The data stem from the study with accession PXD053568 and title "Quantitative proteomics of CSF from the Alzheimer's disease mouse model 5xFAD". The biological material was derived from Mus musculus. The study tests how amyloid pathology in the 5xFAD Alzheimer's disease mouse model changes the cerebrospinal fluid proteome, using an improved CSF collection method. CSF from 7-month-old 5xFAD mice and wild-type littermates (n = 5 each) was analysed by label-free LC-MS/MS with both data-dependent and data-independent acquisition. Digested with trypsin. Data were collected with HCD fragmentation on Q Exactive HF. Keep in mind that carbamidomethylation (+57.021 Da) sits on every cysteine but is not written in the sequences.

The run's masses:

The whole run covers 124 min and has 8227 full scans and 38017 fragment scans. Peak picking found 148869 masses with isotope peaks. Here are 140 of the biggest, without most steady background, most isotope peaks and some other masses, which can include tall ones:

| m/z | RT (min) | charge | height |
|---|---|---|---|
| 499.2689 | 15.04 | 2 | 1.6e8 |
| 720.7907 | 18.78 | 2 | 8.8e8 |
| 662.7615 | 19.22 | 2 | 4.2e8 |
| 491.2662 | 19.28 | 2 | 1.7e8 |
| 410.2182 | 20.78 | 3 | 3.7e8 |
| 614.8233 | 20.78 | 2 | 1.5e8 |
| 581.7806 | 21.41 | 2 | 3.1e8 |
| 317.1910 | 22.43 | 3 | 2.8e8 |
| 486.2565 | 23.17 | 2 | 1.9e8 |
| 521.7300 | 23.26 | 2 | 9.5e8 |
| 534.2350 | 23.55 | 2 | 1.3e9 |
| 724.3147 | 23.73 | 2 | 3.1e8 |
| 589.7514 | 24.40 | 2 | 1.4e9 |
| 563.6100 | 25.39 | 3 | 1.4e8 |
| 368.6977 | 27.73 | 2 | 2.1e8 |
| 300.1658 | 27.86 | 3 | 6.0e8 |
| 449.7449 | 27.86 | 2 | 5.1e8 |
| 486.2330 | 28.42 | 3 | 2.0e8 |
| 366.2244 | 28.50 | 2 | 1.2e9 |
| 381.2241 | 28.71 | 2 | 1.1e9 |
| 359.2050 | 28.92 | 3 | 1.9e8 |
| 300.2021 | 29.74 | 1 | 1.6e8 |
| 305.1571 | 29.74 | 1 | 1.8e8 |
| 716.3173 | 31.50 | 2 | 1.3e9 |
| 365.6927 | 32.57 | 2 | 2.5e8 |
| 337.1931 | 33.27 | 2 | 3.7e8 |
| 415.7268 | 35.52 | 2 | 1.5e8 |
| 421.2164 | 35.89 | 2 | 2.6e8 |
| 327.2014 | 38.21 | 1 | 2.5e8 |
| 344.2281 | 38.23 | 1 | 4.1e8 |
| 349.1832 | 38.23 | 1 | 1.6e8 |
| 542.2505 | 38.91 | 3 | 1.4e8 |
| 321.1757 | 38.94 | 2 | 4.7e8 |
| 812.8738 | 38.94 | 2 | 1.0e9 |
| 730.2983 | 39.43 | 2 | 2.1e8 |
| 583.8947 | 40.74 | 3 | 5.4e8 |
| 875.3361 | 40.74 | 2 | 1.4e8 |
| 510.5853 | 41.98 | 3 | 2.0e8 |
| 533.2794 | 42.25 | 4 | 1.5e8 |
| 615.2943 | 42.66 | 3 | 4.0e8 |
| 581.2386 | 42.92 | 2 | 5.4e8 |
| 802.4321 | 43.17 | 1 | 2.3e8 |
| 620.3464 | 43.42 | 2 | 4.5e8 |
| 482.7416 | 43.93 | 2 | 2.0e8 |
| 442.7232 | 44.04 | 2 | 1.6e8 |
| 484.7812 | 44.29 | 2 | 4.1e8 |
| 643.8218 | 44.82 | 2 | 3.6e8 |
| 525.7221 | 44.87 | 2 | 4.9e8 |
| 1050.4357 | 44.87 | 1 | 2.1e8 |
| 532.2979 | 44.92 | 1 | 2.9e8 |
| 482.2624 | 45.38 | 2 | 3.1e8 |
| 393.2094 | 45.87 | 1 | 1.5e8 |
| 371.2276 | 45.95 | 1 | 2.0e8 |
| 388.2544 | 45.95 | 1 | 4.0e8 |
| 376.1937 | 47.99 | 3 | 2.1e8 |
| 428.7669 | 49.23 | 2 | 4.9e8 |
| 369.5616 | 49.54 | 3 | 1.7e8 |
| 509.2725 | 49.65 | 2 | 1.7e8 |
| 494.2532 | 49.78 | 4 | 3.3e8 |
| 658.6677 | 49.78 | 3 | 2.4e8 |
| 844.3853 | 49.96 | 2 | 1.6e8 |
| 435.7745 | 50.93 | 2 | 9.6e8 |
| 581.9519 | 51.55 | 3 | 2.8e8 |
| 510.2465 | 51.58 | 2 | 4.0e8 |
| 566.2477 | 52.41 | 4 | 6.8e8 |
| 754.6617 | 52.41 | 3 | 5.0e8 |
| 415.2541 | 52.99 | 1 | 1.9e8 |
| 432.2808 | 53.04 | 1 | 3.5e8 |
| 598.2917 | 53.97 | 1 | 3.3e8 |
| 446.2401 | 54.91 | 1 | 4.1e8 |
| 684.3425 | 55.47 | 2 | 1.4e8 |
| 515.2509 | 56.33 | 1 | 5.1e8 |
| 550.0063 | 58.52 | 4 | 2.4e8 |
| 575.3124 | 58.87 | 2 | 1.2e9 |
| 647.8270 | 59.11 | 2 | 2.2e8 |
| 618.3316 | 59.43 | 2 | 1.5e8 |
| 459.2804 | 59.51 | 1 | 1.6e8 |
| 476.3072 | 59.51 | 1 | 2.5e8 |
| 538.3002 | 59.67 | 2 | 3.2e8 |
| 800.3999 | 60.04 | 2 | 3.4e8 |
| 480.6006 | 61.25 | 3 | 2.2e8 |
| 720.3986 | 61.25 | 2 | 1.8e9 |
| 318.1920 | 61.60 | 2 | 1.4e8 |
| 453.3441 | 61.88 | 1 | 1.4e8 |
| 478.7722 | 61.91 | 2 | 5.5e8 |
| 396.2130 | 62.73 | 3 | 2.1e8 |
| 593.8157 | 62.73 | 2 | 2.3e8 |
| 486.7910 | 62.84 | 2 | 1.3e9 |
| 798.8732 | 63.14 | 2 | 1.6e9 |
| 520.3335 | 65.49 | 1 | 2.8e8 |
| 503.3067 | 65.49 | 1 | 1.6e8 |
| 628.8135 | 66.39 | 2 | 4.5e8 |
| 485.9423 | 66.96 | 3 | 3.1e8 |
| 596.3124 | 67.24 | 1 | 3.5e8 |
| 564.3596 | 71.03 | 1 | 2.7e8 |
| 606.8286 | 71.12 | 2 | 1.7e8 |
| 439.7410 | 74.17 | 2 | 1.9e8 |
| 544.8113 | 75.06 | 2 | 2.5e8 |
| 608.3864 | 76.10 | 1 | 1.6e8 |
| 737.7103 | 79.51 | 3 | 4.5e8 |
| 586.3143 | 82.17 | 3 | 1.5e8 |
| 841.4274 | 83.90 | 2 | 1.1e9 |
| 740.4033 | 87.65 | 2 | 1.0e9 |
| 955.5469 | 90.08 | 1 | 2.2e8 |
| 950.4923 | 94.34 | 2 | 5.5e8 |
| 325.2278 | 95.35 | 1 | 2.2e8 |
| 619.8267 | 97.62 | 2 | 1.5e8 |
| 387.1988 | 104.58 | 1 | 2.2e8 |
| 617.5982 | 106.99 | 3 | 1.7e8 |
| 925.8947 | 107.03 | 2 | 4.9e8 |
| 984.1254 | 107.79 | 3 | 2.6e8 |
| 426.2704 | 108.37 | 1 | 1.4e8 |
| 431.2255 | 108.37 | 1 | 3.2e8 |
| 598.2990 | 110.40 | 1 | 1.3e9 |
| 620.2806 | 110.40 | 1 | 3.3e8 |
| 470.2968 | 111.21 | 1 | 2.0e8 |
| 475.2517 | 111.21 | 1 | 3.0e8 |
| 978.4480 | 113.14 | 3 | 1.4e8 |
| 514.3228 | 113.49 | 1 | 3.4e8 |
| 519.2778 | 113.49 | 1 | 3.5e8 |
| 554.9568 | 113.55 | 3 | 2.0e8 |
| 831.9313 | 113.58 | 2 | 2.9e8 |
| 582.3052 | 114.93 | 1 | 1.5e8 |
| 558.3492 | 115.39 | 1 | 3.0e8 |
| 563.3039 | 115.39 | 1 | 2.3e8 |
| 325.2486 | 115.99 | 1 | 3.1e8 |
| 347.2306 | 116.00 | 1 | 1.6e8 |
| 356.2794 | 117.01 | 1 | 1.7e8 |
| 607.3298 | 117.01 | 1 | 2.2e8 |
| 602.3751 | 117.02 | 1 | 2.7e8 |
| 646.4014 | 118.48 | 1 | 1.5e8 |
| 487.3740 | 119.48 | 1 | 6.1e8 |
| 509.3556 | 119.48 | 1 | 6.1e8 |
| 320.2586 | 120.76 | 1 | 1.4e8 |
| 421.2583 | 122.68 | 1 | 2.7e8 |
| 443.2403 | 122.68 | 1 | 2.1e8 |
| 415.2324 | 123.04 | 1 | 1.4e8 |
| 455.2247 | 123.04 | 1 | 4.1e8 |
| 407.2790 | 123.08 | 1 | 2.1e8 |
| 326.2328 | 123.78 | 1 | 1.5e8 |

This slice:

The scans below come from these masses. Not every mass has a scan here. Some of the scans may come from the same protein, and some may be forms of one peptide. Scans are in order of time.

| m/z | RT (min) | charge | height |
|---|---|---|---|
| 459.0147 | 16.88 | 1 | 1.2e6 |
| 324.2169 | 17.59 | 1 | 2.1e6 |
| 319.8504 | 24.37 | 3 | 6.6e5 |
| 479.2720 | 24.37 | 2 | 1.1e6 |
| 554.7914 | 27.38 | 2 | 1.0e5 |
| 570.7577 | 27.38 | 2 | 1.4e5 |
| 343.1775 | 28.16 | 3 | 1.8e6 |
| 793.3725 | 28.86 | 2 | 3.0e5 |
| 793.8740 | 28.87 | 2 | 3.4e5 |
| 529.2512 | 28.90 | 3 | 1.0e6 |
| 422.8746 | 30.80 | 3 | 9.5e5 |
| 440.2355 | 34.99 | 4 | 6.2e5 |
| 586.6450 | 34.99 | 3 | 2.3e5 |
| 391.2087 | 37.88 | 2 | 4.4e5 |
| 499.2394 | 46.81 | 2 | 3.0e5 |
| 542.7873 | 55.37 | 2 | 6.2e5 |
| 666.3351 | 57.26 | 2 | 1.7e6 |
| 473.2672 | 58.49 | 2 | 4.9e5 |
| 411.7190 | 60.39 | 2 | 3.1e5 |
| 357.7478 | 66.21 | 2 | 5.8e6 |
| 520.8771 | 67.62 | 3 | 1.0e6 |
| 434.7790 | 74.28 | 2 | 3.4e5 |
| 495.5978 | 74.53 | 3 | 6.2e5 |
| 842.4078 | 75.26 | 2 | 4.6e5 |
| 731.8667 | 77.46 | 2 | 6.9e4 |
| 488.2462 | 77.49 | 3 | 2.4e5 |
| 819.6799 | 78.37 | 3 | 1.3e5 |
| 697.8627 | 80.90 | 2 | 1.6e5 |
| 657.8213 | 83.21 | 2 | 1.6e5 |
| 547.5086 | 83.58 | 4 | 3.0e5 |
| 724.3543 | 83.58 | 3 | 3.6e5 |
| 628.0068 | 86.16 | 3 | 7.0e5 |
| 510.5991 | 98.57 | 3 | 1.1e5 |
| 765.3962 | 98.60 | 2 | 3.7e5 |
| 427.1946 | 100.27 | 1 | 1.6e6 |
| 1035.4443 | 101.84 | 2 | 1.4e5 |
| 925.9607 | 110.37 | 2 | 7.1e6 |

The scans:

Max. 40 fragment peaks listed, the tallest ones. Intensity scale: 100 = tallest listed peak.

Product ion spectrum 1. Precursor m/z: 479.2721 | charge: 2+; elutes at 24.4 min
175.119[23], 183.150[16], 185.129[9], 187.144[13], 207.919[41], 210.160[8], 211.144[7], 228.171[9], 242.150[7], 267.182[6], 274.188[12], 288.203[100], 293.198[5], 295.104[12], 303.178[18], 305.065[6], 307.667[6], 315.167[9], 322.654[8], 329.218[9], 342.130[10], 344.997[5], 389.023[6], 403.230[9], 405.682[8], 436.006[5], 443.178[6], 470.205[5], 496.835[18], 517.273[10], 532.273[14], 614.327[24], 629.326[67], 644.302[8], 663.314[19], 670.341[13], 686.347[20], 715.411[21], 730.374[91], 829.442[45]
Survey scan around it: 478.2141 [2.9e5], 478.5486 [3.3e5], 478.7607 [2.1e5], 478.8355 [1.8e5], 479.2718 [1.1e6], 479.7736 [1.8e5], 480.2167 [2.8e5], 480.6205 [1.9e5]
Ion assignments:
ion	m/z
y1 +R	175.12
y2 +L	288.20
y3 +D	403.23
y4 +E	532.27
y5 +P	629.33
y5^2	315.17
y6 +T	730.37
y7 +V	829.44
b2 +KV	228.17
b3 +T	329.22
b6 +PED	670.34
b2-H2O	210.16
b2-NH3	211.14
int. PED	342.13
int. TPED	443.18
Assignment: KVTPEDLR (prob. 0.99)

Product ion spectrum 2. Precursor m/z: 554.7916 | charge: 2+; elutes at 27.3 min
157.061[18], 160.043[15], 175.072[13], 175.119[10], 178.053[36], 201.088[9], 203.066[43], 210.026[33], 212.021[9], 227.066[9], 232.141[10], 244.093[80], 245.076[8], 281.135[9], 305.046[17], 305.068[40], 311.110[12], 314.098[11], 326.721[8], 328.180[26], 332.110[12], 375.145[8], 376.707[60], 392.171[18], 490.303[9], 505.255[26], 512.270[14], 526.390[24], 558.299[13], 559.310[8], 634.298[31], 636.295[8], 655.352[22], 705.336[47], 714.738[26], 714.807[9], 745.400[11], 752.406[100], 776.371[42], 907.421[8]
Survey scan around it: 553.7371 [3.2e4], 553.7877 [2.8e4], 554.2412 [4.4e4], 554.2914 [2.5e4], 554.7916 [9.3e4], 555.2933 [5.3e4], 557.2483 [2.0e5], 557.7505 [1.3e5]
Ion assignments:
ion	m/z
y1 +R	175.12
y2 +G	232.14
y5 +PQT	558.30
y6 +P	655.35
y6^2	328.18
y7 +P	752.41
y7^2	376.71
b2 +DQ	244.09
b2-NH3	227.07
Assignment: DQLPPPQTGR (prob. 0.99)
Probable co-eluting peptide: SDEAAELCGR [z=2] - b2 203.07, b3 332.11, y3 392.17, y4 505.26, y5 634.30, y6 705.34, y7 776.37

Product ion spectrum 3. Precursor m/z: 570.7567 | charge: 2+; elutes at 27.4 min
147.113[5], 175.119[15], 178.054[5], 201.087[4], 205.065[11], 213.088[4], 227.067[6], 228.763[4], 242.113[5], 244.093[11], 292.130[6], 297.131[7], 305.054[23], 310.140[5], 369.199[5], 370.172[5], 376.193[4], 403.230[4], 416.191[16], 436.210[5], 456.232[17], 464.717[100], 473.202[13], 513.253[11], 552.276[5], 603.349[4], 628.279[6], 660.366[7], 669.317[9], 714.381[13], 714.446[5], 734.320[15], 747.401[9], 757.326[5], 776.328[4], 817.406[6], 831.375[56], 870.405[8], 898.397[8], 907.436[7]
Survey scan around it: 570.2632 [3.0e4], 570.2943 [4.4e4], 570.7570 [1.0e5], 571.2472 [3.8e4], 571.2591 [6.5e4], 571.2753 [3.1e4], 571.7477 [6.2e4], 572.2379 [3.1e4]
Ion assignments:
ion	m/z
y1 +R	175.12
y3 +GH	369.20
y4 +S	456.23
y6 +YD	734.32
y7 +P	831.38
y7^2	416.19
y8^2 +P	464.72
b2 +(pyro)-QT	213.09
b3 +P	310.14
b3-H2O	292.13
int. PPYD	473.20
Assignment: (pyro)-QTPPYDSGHR (prob. 0.99)

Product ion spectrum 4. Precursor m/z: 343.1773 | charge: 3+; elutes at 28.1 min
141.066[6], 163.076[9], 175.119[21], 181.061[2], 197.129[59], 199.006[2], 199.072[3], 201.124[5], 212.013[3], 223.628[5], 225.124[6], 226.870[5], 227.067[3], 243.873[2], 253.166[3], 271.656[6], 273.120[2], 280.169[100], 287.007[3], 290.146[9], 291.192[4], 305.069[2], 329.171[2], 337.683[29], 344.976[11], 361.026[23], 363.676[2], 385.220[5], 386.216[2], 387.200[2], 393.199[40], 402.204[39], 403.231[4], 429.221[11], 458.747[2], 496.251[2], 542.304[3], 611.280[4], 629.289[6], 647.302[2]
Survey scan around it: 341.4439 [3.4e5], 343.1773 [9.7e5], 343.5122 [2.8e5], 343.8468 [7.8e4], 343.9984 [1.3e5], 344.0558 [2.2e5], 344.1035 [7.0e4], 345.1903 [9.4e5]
Ion assignments:
ion	m/z
y1 +R	175.12
y2 +D	290.15
y3^2 +R	223.63
y4^2 +L	280.17
y6^2 +DE	402.20
y7^2 +L	458.75
b2 +(pyro)-QL	225.12
y2-NH3	273.12
y3-NH3	429.22
y4-NH3	542.30
y4-NH3^2	271.66
y6-H2O^2	393.20
a2	197.13
int. LRD	385.22
Assignment: (pyro)-QLDELRDR (prob. 0.98)

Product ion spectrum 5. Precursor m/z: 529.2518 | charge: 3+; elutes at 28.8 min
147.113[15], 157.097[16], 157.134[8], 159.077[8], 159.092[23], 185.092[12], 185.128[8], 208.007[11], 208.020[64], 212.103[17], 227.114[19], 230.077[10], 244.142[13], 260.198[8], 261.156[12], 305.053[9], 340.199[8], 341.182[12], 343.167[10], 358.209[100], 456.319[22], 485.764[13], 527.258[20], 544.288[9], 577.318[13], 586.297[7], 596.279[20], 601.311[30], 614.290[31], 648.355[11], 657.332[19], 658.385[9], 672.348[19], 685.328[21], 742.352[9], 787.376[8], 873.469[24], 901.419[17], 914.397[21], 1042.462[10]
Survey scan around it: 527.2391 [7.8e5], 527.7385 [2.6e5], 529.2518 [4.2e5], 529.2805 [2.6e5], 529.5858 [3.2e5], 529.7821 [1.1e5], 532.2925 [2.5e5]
Ion assignments:
ion	m/z
y1 +K	147.11
y2 +N	261.16
y3 +P	358.21
y4 +W	544.29
y5 +G	601.31
y6 +A	672.35
y7 +D	787.38
y9 +GG	901.42
b2 +SR	244.14
b5 +PGE	527.26
b6 +S	614.29
b7 +A	685.33
b7^2	343.17
b8 +G	742.35
b10 +GD	914.40
b12 +AG	1042.46
y3-H2O	340.20
y3-NH3	341.18
b2-NH3	227.11
b6-H2O	596.28
a6	586.30
a7	657.33
int. SA	159.08
int. PN	212.10
int. GGD	230.08
W immonium	159.09
Assignment: SRPGESAGGDAGWPNK (prob. 0.99)

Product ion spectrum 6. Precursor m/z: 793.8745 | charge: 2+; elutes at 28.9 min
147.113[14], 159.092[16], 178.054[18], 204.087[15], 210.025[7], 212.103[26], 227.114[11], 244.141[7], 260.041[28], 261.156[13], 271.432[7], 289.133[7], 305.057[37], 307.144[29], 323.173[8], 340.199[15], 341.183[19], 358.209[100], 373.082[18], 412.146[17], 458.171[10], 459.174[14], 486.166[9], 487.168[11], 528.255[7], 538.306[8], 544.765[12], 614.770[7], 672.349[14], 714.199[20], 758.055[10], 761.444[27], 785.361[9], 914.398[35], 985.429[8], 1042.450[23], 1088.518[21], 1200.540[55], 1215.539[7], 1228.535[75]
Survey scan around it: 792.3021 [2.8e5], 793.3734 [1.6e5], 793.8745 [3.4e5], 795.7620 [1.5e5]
Ion assignments:
ion	m/z
y1 +K	147.11
y2 +N	261.16
y3 +P	358.21
y6 +AGW	672.35
b2 +SR	244.14
b10	914.40
b11 +A	985.43
b12 +G	1042.45
b13 +W	1228.54
b13^2	614.77
y3-H2O	340.20
y3-NH3	341.18
b2-NH3	227.11
a13	1200.54
int. PN	212.10
W immonium	159.09
Assignment: SRPGESAGGDAGWPNK with an M+1 precursor (prob. 0.90)

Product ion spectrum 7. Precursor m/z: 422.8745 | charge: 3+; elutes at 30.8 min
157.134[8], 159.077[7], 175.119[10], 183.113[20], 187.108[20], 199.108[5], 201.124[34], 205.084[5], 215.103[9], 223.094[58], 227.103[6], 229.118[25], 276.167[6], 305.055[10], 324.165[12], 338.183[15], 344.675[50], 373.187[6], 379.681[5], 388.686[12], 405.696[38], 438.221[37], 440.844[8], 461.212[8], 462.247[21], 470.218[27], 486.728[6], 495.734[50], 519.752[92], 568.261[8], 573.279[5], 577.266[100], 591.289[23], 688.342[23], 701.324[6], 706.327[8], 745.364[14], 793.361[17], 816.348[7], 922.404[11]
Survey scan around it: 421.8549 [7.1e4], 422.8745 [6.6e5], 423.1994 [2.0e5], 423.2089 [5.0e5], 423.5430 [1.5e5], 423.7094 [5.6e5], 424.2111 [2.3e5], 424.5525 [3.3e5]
Ion assignments: nothing assigned
Assignment: unassigned

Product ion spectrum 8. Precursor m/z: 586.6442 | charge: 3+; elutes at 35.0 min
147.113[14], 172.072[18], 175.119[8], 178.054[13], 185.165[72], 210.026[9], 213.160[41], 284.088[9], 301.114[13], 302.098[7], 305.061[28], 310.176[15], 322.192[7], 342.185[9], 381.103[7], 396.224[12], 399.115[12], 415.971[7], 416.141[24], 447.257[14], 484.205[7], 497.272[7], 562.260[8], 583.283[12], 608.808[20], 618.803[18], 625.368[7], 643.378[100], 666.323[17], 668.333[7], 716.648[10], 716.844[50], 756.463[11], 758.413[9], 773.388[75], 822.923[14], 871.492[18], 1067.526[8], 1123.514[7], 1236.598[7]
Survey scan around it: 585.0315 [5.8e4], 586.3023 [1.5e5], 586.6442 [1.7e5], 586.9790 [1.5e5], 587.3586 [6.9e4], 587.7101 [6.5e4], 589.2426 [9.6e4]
Ion assignments:
ion	m/z
y1 +K	147.11
y2 +Y	310.18
y6	668.33
y11^2	608.81
y12^2 +D	666.32
y13^2 +T	716.84
y14^2 +I	773.39
y15^2 +V	822.92
b2 +IV	213.16
a2	185.17
Assignment: IVITDTGRPHSEAAYK (prob. 0.99)

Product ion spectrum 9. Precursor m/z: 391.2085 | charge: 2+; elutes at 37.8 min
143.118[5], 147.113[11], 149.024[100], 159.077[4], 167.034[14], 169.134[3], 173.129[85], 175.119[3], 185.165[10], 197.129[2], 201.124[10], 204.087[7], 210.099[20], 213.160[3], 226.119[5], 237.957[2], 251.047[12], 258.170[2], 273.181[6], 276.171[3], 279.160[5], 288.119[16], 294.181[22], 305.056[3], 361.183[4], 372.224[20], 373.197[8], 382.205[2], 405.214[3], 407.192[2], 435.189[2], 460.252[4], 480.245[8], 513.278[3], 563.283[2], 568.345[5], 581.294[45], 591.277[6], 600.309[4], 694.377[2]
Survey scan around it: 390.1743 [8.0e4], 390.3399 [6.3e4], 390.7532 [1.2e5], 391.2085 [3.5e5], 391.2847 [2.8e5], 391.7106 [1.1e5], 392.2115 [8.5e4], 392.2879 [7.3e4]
Ion assignments:
ion	m/z
y1 +K	147.11
y2 +F	294.18
y4 +GE	480.25
y5 +T	581.29
y6 +L	694.38
b2 +SL	201.12
y2-H2O	276.17
y3-H2O	405.21
y5-H2O	563.28
a2	173.13
prec-H2O^2	382.21
int. TG	159.08
int. TGE	288.12
int. TGEF	435.19
Assignment: SLTGEFK (prob. 0.99)

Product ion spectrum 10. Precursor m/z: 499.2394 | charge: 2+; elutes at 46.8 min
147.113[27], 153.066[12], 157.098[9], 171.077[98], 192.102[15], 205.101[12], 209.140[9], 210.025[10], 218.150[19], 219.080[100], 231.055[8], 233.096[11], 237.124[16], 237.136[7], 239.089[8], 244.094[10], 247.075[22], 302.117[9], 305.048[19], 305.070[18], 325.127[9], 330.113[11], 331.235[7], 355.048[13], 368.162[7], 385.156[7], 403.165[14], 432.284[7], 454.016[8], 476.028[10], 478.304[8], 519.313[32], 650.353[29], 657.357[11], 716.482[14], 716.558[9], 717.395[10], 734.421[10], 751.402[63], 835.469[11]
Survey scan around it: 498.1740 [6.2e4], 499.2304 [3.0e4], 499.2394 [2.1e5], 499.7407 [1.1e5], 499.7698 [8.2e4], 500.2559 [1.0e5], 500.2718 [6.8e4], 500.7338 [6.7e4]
Ion assignments:
ion	m/z
y1 +K	147.11
y2 +A	218.15
y3 +I	331.24
y4 +T	432.28
y5 +S	519.31
y6 +M	650.35
y7 +T	751.40
b2 +DM	247.08
b3-H2O	330.11
a2	219.08
int. MT-CO	205.10
int. MT	233.10
Assignment: DMTMSTIAK (prob. 0.99)

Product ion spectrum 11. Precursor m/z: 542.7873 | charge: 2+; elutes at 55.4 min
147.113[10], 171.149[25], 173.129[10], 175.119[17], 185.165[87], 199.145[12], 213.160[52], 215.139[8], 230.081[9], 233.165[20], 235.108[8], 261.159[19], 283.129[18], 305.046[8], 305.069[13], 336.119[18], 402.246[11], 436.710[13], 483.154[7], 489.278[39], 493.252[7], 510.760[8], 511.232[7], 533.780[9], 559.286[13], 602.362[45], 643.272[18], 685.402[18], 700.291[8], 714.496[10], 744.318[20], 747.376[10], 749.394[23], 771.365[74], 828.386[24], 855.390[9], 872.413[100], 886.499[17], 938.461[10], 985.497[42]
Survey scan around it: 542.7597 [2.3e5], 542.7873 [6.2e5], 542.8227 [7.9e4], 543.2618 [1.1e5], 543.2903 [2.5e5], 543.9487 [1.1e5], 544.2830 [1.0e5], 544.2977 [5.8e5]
Ion assignments:
ion	m/z
y1 +K	147.11
y2 +N	261.16
y6	771.37
y7 +T	872.41
y7^2	436.71
y8 +L	985.50
y8^2	493.25
b2 +VL	213.16
b8	938.46
y7-NH3	855.39
a2	185.17
prec-H2O^2	533.78
int. LT	215.14
int. TPD(na)	336.12
Assignment: VLTPDLYNK, carrying a sodium ion in place of a proton (+21.982 Da) at an undetermined site (prob. 0.90)

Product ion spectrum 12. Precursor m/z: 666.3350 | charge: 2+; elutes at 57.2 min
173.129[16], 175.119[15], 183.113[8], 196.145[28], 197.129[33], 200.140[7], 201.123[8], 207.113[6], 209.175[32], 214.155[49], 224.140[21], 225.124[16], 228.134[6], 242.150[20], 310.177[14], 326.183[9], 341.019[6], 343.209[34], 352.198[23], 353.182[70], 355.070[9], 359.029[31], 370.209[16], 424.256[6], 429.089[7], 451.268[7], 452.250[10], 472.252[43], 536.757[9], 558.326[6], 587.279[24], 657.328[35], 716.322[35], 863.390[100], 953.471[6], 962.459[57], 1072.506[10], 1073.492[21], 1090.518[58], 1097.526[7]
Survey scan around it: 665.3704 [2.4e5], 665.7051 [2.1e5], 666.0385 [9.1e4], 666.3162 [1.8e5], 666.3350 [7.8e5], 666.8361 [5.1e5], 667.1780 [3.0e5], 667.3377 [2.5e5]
Ion assignments:
ion	m/z
y1 +R	175.12
y3 +PA	343.21
y4 +E	472.25
y5 +D	587.28
y6 +E	716.32
y7 +F	863.39
y8 +V	962.46
y9 +Q	1090.52
b2 +QI	242.15
b3 +Q	370.21
y3-NH3	326.18
y9-H2O	1072.51
y9-NH3	1073.49
y9-H2O^2	536.76
b2-H2O	224.14
b2-NH3	225.12
b3-H2O	352.20
b3-NH3	353.18
b4-H2O	451.27
b4-NH3	452.25
a2	214.16
prec-H2O^2	657.33
int. QV-CO	200.14
int. QV	228.13
Assignment: QIQVFEDEPAR (prob. 0.99)

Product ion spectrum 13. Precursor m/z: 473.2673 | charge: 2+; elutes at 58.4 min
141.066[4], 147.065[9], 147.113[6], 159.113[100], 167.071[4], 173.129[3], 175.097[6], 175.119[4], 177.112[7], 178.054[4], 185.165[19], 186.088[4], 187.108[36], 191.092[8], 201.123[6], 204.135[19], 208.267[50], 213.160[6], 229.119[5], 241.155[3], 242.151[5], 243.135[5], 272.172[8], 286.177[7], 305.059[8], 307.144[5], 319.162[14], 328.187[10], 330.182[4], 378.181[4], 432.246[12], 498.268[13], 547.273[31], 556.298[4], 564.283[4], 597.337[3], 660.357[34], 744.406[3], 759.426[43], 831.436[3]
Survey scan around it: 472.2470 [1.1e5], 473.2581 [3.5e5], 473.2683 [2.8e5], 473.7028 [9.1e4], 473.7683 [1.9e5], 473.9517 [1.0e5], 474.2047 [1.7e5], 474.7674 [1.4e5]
Ion assignments:
ion	m/z
y1 +K	147.11
y2 +G	204.14
y3 +D	319.16
y4 +L	432.25
y5 +D	547.27
y6 +I	660.36
y7 +V	759.43
b2 +SV	187.11
b3 +V	286.18
a2	159.11
int. VI-CO	185.17
int. ID-CO	201.12
int. VI	213.16
int. ID	229.12
int. VID	328.19
Assignment: SVVIDLDGK (prob. 0.99)

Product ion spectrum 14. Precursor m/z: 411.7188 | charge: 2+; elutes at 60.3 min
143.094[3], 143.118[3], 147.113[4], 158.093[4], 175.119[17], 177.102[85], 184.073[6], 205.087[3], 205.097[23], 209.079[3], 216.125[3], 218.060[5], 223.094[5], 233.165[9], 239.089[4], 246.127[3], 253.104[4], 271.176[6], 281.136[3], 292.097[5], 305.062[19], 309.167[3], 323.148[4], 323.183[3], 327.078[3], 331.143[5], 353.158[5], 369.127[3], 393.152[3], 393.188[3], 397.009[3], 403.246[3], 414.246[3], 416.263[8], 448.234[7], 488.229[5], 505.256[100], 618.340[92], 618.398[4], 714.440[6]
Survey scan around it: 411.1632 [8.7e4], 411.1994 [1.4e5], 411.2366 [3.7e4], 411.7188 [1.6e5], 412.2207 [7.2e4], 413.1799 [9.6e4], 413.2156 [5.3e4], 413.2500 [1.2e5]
Ion assignments:
ion	m/z
y1 +R	175.12
y3 +CI	448.23
y4 +G	505.26
y5 +L	618.34
b2 +GF	205.10
y1-NH3	158.09
y2-NH3	271.18
y4-NH3	488.23
a2	177.10
int. GC	218.06
int. LGC	331.14
Assignment: GFLGCIR (prob. 0.95)

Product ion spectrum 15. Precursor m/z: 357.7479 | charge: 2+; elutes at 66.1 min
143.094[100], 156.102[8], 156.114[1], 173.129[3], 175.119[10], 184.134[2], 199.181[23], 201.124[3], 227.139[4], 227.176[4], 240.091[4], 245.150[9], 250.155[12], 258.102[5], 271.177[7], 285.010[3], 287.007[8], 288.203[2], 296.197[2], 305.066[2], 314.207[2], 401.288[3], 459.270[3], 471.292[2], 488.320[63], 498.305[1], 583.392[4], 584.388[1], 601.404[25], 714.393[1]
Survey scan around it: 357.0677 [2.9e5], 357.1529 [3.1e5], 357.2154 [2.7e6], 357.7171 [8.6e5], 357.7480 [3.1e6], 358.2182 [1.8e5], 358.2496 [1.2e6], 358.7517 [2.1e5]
Ion assignments: nothing assigned
Assignment: unknown

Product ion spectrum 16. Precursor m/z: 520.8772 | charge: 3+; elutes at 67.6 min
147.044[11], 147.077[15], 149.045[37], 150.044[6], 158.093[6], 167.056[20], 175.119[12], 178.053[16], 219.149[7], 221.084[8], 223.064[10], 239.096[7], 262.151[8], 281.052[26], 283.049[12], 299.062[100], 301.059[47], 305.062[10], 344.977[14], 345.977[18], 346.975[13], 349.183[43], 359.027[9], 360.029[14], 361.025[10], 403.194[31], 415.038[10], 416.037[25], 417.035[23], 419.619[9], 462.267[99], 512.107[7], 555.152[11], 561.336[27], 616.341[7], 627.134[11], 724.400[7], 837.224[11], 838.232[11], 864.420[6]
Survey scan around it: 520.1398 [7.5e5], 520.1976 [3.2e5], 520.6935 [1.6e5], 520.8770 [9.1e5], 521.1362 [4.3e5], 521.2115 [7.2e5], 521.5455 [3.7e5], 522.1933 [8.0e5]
Ion assignments:
ion	m/z
y1 +R	175.12
y2 +S	262.15
y3 +S	349.18
y4 +L	462.27
y5 +V	561.34
y6 +Y	724.40
b8	837.22
y1-NH3	158.09
b8+i	838.23
Assignment: GGDDLDPNYVLSSR with an iron(III) ion in place of three protons (+52.911 Da); the site is not settled (prob. 0.40) / something else (prob. 0.60)

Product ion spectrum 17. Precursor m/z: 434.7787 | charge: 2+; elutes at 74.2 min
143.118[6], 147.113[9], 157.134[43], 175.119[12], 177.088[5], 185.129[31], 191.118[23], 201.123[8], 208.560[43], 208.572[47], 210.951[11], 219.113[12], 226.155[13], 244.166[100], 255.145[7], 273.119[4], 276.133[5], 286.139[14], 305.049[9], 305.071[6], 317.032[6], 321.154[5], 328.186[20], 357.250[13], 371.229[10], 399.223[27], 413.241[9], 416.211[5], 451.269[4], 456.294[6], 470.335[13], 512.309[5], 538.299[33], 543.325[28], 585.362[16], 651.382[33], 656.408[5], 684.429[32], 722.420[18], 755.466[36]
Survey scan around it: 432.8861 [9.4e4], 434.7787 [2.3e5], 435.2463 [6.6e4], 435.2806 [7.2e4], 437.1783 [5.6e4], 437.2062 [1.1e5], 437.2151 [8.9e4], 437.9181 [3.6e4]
Ion assignments:
ion	m/z
y1 +K	147.11
y2 +P	244.17
y3 +L	357.25
y4 +L	470.34
y5 +D	585.36
y6 +V	684.43
y7 +A	755.47
b2 +IA	185.13
b4 +VD	399.22
b5 +L	512.31
y2-H2O	226.16
a2	157.13
a4	371.23
int. AVD	286.14
int. VDL	328.19
Assignment: IAVDLLPK (prob. 0.99)

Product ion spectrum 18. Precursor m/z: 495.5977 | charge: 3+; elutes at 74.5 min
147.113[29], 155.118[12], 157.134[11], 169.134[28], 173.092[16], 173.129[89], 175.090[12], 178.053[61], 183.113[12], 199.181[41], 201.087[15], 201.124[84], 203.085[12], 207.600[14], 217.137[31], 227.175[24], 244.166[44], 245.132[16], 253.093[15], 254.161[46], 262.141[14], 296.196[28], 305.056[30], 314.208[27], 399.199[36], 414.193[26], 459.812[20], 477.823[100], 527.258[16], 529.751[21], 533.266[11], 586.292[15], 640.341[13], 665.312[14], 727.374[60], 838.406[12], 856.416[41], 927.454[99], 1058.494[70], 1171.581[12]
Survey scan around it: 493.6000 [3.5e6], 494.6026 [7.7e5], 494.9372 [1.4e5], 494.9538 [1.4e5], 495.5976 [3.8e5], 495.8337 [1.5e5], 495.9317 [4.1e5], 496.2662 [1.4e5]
Ion assignments:
ion	m/z
y1 +K	147.11
y2 +D	262.14
y3 +H	399.20
y4 +Q	527.26
y5 +L	640.34
y6 +S	727.37
y7 +E	856.42
y8 +A	927.45
y9 +M	1058.49
y9^2	529.75
y10 +L	1171.58
y10^2	586.29
b2 +LS	201.12
b3 +L	314.21
y7-H2O	838.41
b2-H2O	183.11
b3-H2O	296.20
a2	173.13
int. AE-CO	173.09
int. MA-CO	175.09
int. LL-CO	199.18
int. AE	201.09
int. MA	203.09
int. LM-CO	217.14
int. LL	227.18
int. LM	245.13
int. HD	253.09
Assignment: LSLLMAESLQHDK (prob. 0.99)

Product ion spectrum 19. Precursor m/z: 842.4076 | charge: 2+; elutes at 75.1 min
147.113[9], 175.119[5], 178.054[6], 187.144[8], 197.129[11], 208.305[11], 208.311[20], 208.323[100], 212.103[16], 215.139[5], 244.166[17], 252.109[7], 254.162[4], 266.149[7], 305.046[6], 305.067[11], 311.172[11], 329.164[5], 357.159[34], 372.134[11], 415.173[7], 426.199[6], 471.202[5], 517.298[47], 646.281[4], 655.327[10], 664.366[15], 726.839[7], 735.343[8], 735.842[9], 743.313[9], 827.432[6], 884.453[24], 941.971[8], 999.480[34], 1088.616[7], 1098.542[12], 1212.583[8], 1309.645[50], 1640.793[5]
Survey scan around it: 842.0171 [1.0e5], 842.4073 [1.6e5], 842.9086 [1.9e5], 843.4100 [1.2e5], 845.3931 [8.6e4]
Ion assignments:
ion	m/z
y1 +K	147.11
y5	517.30
y6 +F	664.37
y7 +Y	827.43
y8 +G	884.45
y9 +D	999.48
y10 +V	1098.54
y11 +N	1212.58
y12 +P	1309.65
y12^2	655.33
y13^2 +C	735.34
b2 +IT	215.14
b2-H2O	197.13
b3-H2O	357.16
a2	187.14
int. PN	212.10
int. PNV	311.17
int. CPN	372.13
int. PNVD	426.20
int. CPNV	471.20
int. PNVDGY	646.28
y13^2+i	735.84
Assignment: ITCPNVDGYFPSSVK (prob. 0.99)

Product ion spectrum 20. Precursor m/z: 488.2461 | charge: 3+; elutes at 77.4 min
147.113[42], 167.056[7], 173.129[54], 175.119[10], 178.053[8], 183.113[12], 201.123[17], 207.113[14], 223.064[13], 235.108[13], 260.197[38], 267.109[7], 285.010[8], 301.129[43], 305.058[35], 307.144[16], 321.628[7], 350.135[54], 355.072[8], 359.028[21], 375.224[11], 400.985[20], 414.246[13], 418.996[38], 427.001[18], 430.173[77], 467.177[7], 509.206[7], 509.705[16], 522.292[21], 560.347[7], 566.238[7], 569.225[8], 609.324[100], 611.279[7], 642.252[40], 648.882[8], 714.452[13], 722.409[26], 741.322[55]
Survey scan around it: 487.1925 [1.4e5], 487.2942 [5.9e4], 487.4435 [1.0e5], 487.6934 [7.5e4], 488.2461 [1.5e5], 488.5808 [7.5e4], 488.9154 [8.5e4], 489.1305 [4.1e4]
Ion assignments:
ion	m/z
y1 +K	147.11
y2 +L	260.20
y3 +D	375.22
y4 +F	522.29
y5 +S	609.32
y6 +I	722.41
b2 +YH	301.13
b3 +E	430.17
b5 +PD	642.25
b5^2	321.63
b6 +V	741.32
int. IS-CO	173.13
int. IS-H2O	183.11
int. IS	201.12
int. SF-CO	207.11
int. SF	235.11
int. HE	267.11
int. SFD	350.14
Assignment: YHEPDVISFDLK (prob. 0.99)

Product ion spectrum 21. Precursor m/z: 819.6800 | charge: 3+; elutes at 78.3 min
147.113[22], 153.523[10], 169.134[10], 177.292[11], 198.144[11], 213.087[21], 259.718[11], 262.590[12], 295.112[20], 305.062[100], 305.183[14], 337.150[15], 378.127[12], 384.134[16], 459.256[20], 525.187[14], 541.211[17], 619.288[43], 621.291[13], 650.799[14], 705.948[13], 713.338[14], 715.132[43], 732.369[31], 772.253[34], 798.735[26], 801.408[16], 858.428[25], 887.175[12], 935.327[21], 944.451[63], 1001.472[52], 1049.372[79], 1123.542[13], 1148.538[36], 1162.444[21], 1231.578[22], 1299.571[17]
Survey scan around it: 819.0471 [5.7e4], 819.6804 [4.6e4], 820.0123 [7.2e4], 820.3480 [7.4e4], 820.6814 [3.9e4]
Ion assignments:
ion	m/z
y1 +K	147.11
y3 +GT	305.18
y5 +GP	459.26
y6 +C	619.29
y7 +I	732.37
y9 +PD	944.45
y10 +G	1001.47
y11 +F	1148.54
b3 +DMH	384.13
b7	772.25
b8 +Y	935.33
b9 +N	1049.37
b9^2	525.19
b10 +I	1162.44
y12-CH4SO	1231.58
int. PD	213.09
int. M(ox)F	295.11
Assignment: DMHGDSEYNIM(ox)FGPDICGPGTK (prob. 0.99)

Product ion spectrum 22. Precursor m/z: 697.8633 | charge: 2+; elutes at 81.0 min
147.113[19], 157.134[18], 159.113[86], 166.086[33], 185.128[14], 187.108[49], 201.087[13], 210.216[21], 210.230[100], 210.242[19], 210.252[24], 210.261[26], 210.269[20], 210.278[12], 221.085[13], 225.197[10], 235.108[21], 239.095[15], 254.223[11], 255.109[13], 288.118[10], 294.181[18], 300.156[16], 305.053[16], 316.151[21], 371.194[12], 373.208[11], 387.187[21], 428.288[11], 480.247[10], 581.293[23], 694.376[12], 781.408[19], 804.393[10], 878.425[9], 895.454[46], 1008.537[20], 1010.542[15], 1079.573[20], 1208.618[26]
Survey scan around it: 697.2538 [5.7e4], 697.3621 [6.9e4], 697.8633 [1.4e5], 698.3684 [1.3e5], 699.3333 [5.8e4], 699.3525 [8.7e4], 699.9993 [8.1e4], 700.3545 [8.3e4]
Relative to scan 9, the neutral mass is about 613.31 Da heavier. Recurring here: scan 9's y1, y2, y4, y5 and y6.
Ion assignments:
ion	m/z
y1 +K	147.11
y2 +F	294.18
y4 +GE	480.25
y5 +T	581.29
y6 +L	694.38
y7 +S	781.41
y8 +N	895.45
y9 +L	1008.54
y10 +A	1079.57
y11 +E	1208.62
b2 +SV	187.11
b3 +E	316.15
b4 +A	387.19
y8-NH3	878.43
a2	159.11
int. AL-CO	157.13
int. AL	185.13
int. EA	201.09
int. TGE	288.12
int. VEA	300.16
Assignment: SVEALNSLTGEFK (prob. 0.99)

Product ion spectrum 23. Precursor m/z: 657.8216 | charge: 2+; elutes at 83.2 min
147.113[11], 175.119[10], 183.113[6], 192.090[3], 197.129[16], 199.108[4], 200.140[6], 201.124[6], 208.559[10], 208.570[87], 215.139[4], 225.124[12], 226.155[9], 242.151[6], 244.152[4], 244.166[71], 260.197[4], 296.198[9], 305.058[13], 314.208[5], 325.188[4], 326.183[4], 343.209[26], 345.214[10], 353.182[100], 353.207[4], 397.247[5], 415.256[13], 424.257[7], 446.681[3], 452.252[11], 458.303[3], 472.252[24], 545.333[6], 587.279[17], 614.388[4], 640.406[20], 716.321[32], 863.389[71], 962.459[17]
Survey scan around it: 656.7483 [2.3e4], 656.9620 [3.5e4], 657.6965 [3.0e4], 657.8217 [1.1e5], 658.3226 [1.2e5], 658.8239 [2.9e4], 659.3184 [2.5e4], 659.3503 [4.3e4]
Against scan 12, this peptide measures about 17.03 Da lighter. The peaks in common include scan 12's y1, y3, y4, y5, y6, y7 and y8. Moved by the same mass: that scan's b2 to 225.12, b3 to 353.18.
Ion assignments:
ion	m/z
y1 +R	175.12
y3 +PA	343.21
y4 +E	472.25
y5 +D	587.28
y6 +E	716.32
y7 +F	863.39
y8 +V	962.46
b2 +(pyro)-QI	225.12
b3 +Q	353.18
b4 +V	452.25
y3-NH3	326.18
a2	197.13
a3	325.19
a4	424.26
int. IQ	242.15
Assignment: (pyro)-QIQVFEDEPAR (prob. 0.99)

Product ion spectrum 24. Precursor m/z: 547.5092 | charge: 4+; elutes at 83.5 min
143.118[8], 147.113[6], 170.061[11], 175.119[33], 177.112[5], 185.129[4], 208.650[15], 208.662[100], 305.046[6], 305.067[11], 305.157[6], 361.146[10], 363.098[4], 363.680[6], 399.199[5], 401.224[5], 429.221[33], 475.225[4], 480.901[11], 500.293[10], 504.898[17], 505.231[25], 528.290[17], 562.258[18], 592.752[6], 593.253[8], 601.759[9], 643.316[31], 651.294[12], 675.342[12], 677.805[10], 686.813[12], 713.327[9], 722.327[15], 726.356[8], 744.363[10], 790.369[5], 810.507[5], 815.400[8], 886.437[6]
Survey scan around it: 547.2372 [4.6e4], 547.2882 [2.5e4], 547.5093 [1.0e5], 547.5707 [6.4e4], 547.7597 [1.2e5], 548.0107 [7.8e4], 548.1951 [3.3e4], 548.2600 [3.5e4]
Ion assignments:
ion	m/z
y1 +R	175.12
y4 +NAD	475.23
y5 +S	562.26
y6 +I	675.34
y11^2	601.76
y12^2 +V	651.29
y13^2 +A	686.81
y14^2 +A	722.33
b5	429.22
b6 +V	528.29
b7 +D	643.32
b8 +T	744.36
b9 +A	815.40
b10 +A	886.44
y11-H2O^2	592.75
y13-H2O^2	677.81
y14-H2O^2	713.33
b8-H2O	726.36
b8-H2O^2	363.68
b9-H2O^2	399.20
a5	401.22
a6	500.29
y11-H2O^2+i	593.25
Assignment: RGTGGVDTAAVGAVFDISNADR and a calcium ion in place of two protons (+37.947 Da), position not fixed by the fragments (prob. 0.90)

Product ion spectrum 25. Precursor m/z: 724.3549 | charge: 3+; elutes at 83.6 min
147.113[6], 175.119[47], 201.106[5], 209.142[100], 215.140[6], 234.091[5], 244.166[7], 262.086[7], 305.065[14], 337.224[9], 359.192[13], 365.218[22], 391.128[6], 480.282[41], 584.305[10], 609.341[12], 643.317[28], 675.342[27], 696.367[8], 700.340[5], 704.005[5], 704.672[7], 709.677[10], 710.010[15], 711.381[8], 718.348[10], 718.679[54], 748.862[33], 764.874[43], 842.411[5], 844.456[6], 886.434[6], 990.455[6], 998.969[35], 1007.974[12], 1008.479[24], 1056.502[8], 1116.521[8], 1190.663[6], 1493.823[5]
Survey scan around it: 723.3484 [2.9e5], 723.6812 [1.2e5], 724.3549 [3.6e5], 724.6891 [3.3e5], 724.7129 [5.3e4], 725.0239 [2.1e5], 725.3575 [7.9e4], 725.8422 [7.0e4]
Ion assignments:
ion	m/z
y1 +R	175.12
y6	675.34
y15^2	764.87
y21^2	1007.97
b7	643.32
b10 +TAA	886.43
b16^2	748.86
b21^2	998.97
b21-NH3^2	990.46
prec-H2O^3	718.35
prec-NH3^3	718.68
y21^2+i	1008.48
Assignment: RGTGGVDTAAVGAVFDISNADR, carrying a sodium ion in place of a proton (+21.982 Da) at an undetermined site (prob. 0.30) / something else (prob. 0.70)

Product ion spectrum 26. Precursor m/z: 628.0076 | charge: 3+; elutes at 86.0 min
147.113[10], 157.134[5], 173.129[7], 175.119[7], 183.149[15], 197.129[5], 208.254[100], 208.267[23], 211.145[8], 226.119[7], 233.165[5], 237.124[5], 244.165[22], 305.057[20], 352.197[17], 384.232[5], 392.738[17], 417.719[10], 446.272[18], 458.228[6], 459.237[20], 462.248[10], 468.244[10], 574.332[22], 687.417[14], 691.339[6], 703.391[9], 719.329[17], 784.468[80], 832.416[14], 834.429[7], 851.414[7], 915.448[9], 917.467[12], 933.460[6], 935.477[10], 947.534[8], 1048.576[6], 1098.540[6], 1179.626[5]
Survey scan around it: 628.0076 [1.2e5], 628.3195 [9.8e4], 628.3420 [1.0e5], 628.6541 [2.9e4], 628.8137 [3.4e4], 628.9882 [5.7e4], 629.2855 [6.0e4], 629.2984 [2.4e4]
Ion assignments:
ion	m/z
y1 +R	175.12
y4 +GLT	446.27
y5 +Q	574.33
y6 +L	687.42
y7 +P	784.47
y7^2	392.74
y8 +Y	947.53
y9 +T	1048.58
y10 +M	1179.63
b2 +PQ	226.12
b4 +VH	462.25
b6 +IQ	703.39
b6^2	352.20
b7 +M	834.43
b7^2	417.72
b8 +T	935.48
b8^2	468.24
b9 +Y	1098.54
b8-H2O	917.47
b8-H2O^2	459.24
int. PL-CO	183.15
int. PL	211.15
Assignment: PQVHIQMTYPLQGLTR (prob. 0.99)

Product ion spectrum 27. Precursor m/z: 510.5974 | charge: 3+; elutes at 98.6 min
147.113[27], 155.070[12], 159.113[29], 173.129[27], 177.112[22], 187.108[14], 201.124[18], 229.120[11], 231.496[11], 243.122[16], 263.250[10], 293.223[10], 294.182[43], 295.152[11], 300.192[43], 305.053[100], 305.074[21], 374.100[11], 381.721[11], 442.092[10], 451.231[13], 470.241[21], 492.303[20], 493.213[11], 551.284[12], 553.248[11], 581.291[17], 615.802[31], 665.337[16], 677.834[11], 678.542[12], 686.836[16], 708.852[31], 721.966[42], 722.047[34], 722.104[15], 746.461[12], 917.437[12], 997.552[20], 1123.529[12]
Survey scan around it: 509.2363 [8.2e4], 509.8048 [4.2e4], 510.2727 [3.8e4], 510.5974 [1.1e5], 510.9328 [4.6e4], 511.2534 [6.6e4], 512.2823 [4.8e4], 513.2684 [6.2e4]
Ion assignments:
ion	m/z
y1 +K	147.11
y2 +F	294.18
y8	917.44
y10^2 +AL	551.28
y11^2 +E	615.80
y12^2 +V	665.34
y13^2 +S	708.85
b2 +LS	201.12
b3 +V	300.19
a2	173.13
Assignment: LSVEALNSLTGEFK with a sodium ion in place of a proton (+21.982 Da); the site is not settled (prob. 0.90)

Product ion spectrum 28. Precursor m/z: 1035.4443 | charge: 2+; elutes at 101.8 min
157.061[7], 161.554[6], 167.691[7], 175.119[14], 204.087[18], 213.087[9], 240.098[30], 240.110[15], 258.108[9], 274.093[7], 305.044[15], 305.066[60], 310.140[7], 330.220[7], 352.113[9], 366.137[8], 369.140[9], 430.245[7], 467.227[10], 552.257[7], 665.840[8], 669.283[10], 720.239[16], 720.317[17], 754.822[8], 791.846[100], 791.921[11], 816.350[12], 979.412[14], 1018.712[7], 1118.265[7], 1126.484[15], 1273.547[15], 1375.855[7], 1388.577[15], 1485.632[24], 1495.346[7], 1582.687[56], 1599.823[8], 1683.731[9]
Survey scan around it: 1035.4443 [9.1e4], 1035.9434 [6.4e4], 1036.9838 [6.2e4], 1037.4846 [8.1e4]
Ion assignments:
ion	m/z
y1 +R	175.12
y3 +YE	467.23
y5 +SD	669.28
y6 +F	816.35
y7 +Y	979.41
y8 +F	1126.48
y9 +F	1273.55
y10 +D	1388.58
y11 +P	1485.63
y12 +P	1582.69
y12^2	791.85
y13 +T	1683.73
b2 +EQ	258.11
b2-H2O	240.10
b3-H2O	369.14
int. PD	213.09
int. PPD	310.14
Assignment: EQETPPDFFYFSDYER (prob. 0.99)

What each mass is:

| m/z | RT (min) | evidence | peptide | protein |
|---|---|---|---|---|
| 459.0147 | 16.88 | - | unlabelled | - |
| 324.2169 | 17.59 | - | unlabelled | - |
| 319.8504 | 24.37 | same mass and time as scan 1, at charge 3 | KVTPEDLR | Il1rap |
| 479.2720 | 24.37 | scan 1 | KVTPEDLR | Il1rap |
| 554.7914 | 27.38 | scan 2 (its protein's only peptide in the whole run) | DQLPPPQTGR | Mertk (rests on one peptide) |
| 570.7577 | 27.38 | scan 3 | (pyro)-QTPPYDSGHR | Fam20c |
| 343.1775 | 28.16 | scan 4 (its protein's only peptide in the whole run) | (pyro)-QLDELRDR | Rad50 (rests on one peptide) |
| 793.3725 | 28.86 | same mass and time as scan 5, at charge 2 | SRPGESAGGDAGWPNK | Fam20c |
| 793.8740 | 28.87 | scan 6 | SRPGESAGGDAGWPNK with an M+1 precursor | Fam20c |
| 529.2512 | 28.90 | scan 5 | SRPGESAGGDAGWPNK | Fam20c |
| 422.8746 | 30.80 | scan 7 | unlabelled | - |
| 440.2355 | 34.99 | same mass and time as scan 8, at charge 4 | IVITDTGRPHSEAAYK | Cntnap4 |
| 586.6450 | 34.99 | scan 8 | IVITDTGRPHSEAAYK | Cntnap4 |
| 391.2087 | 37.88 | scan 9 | SLTGEFK | Ckm |
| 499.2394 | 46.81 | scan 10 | DMTMSTIAK | Fuca1 |
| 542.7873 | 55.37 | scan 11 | VLTPDLYNK with a sodium ion in place of a proton (+21.982 Da) (unlocalised) | Ckm |
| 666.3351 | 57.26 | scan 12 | QIQVFEDEPAR | Il1rap |
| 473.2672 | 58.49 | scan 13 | SVVIDLDGK | Cntnap4 |
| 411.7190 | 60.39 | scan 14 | GFLGCIR | Cntnap4 (or a close relative) |
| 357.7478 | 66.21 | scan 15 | unlabelled | - |
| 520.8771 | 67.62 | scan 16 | GGDDLDPNYVLSSR with an iron(III) ion in place of three protons (+52.911 Da) (unlocalised) (only a guess) | Ckm (or a close relative), if the peptide is right |
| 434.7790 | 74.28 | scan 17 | IAVDLLPK | Fam20c |
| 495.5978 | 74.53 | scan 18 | LSLLMAESLQHDK | Fam20c |
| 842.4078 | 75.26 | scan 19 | ITCPNVDGYFPSSVK | Il1rap |
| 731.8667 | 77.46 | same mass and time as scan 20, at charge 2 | YHEPDVISFDLK | Cntnap4 |
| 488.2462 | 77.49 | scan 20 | YHEPDVISFDLK | Cntnap4 |
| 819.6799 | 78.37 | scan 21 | DMHGDSEYNIM(ox)FGPDICGPGTK | Calr |
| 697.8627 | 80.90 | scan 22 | SVEALNSLTGEFK | Ckm |
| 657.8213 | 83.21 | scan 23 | (pyro)-QIQVFEDEPAR | Il1rap |
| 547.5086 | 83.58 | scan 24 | RGTGGVDTAAVGAVFDISNADR plus a calcium ion in place of two protons (+37.947 Da), site not determined | Ckm |
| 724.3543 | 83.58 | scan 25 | RGTGGVDTAAVGAVFDISNADR with a sodium ion in place of a proton (+21.982 Da) (unlocalised) (only a guess) | Ckm, if the peptide is right |
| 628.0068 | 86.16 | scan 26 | PQVHIQMTYPLQGLTR | Cadm1 |
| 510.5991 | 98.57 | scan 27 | LSVEALNSLTGEFK with a sodium ion in place of a proton (+21.982 Da); the site is not settled | Ckm |
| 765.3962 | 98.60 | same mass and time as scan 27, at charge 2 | LSVEALNSLTGEFK, carrying a sodium ion in place of a proton (+21.982 Da) at an undetermined site | Ckm |
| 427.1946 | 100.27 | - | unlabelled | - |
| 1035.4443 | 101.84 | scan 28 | EQETPPDFFYFSDYER | Fam20c |
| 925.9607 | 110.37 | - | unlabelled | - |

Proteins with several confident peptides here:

- Scans 1, 12, 19 and 23: 3 peptides of Interleukin-1 receptor accessory protein (Il1rap, Q61730). These scans cover residues 34-44, 158-172 and 320-327 of its 570 residues.
- Scans 3, 5, 6, 17, 18 and 28: 5 peptides of Extracellular serine/threonine protein kinase FAM20C (Fam20c, Q5MJS3). These scans cover residues 25-32, 65-80, 287-302, 426-435 and 516-528 of its 579 residues.
- Scans 8, 13, 14 and 20: 4 peptides of Contactin-associated protein-like 4 (Cntnap4, Q99P47). These scans cover residues 183-191, 766-781, 929-935 and 1087-1098 of its 1310 residues. 1 of the peptides could also come from a close relative.
- Scans 9, 11, 22, 24 and 27: 5 peptides of Creatine kinase M-type (Ckm, P07310). These scans cover residues 33-41, 157-170 and 320-341 of its 381 residues. Scans 16 and 25 may belong here too.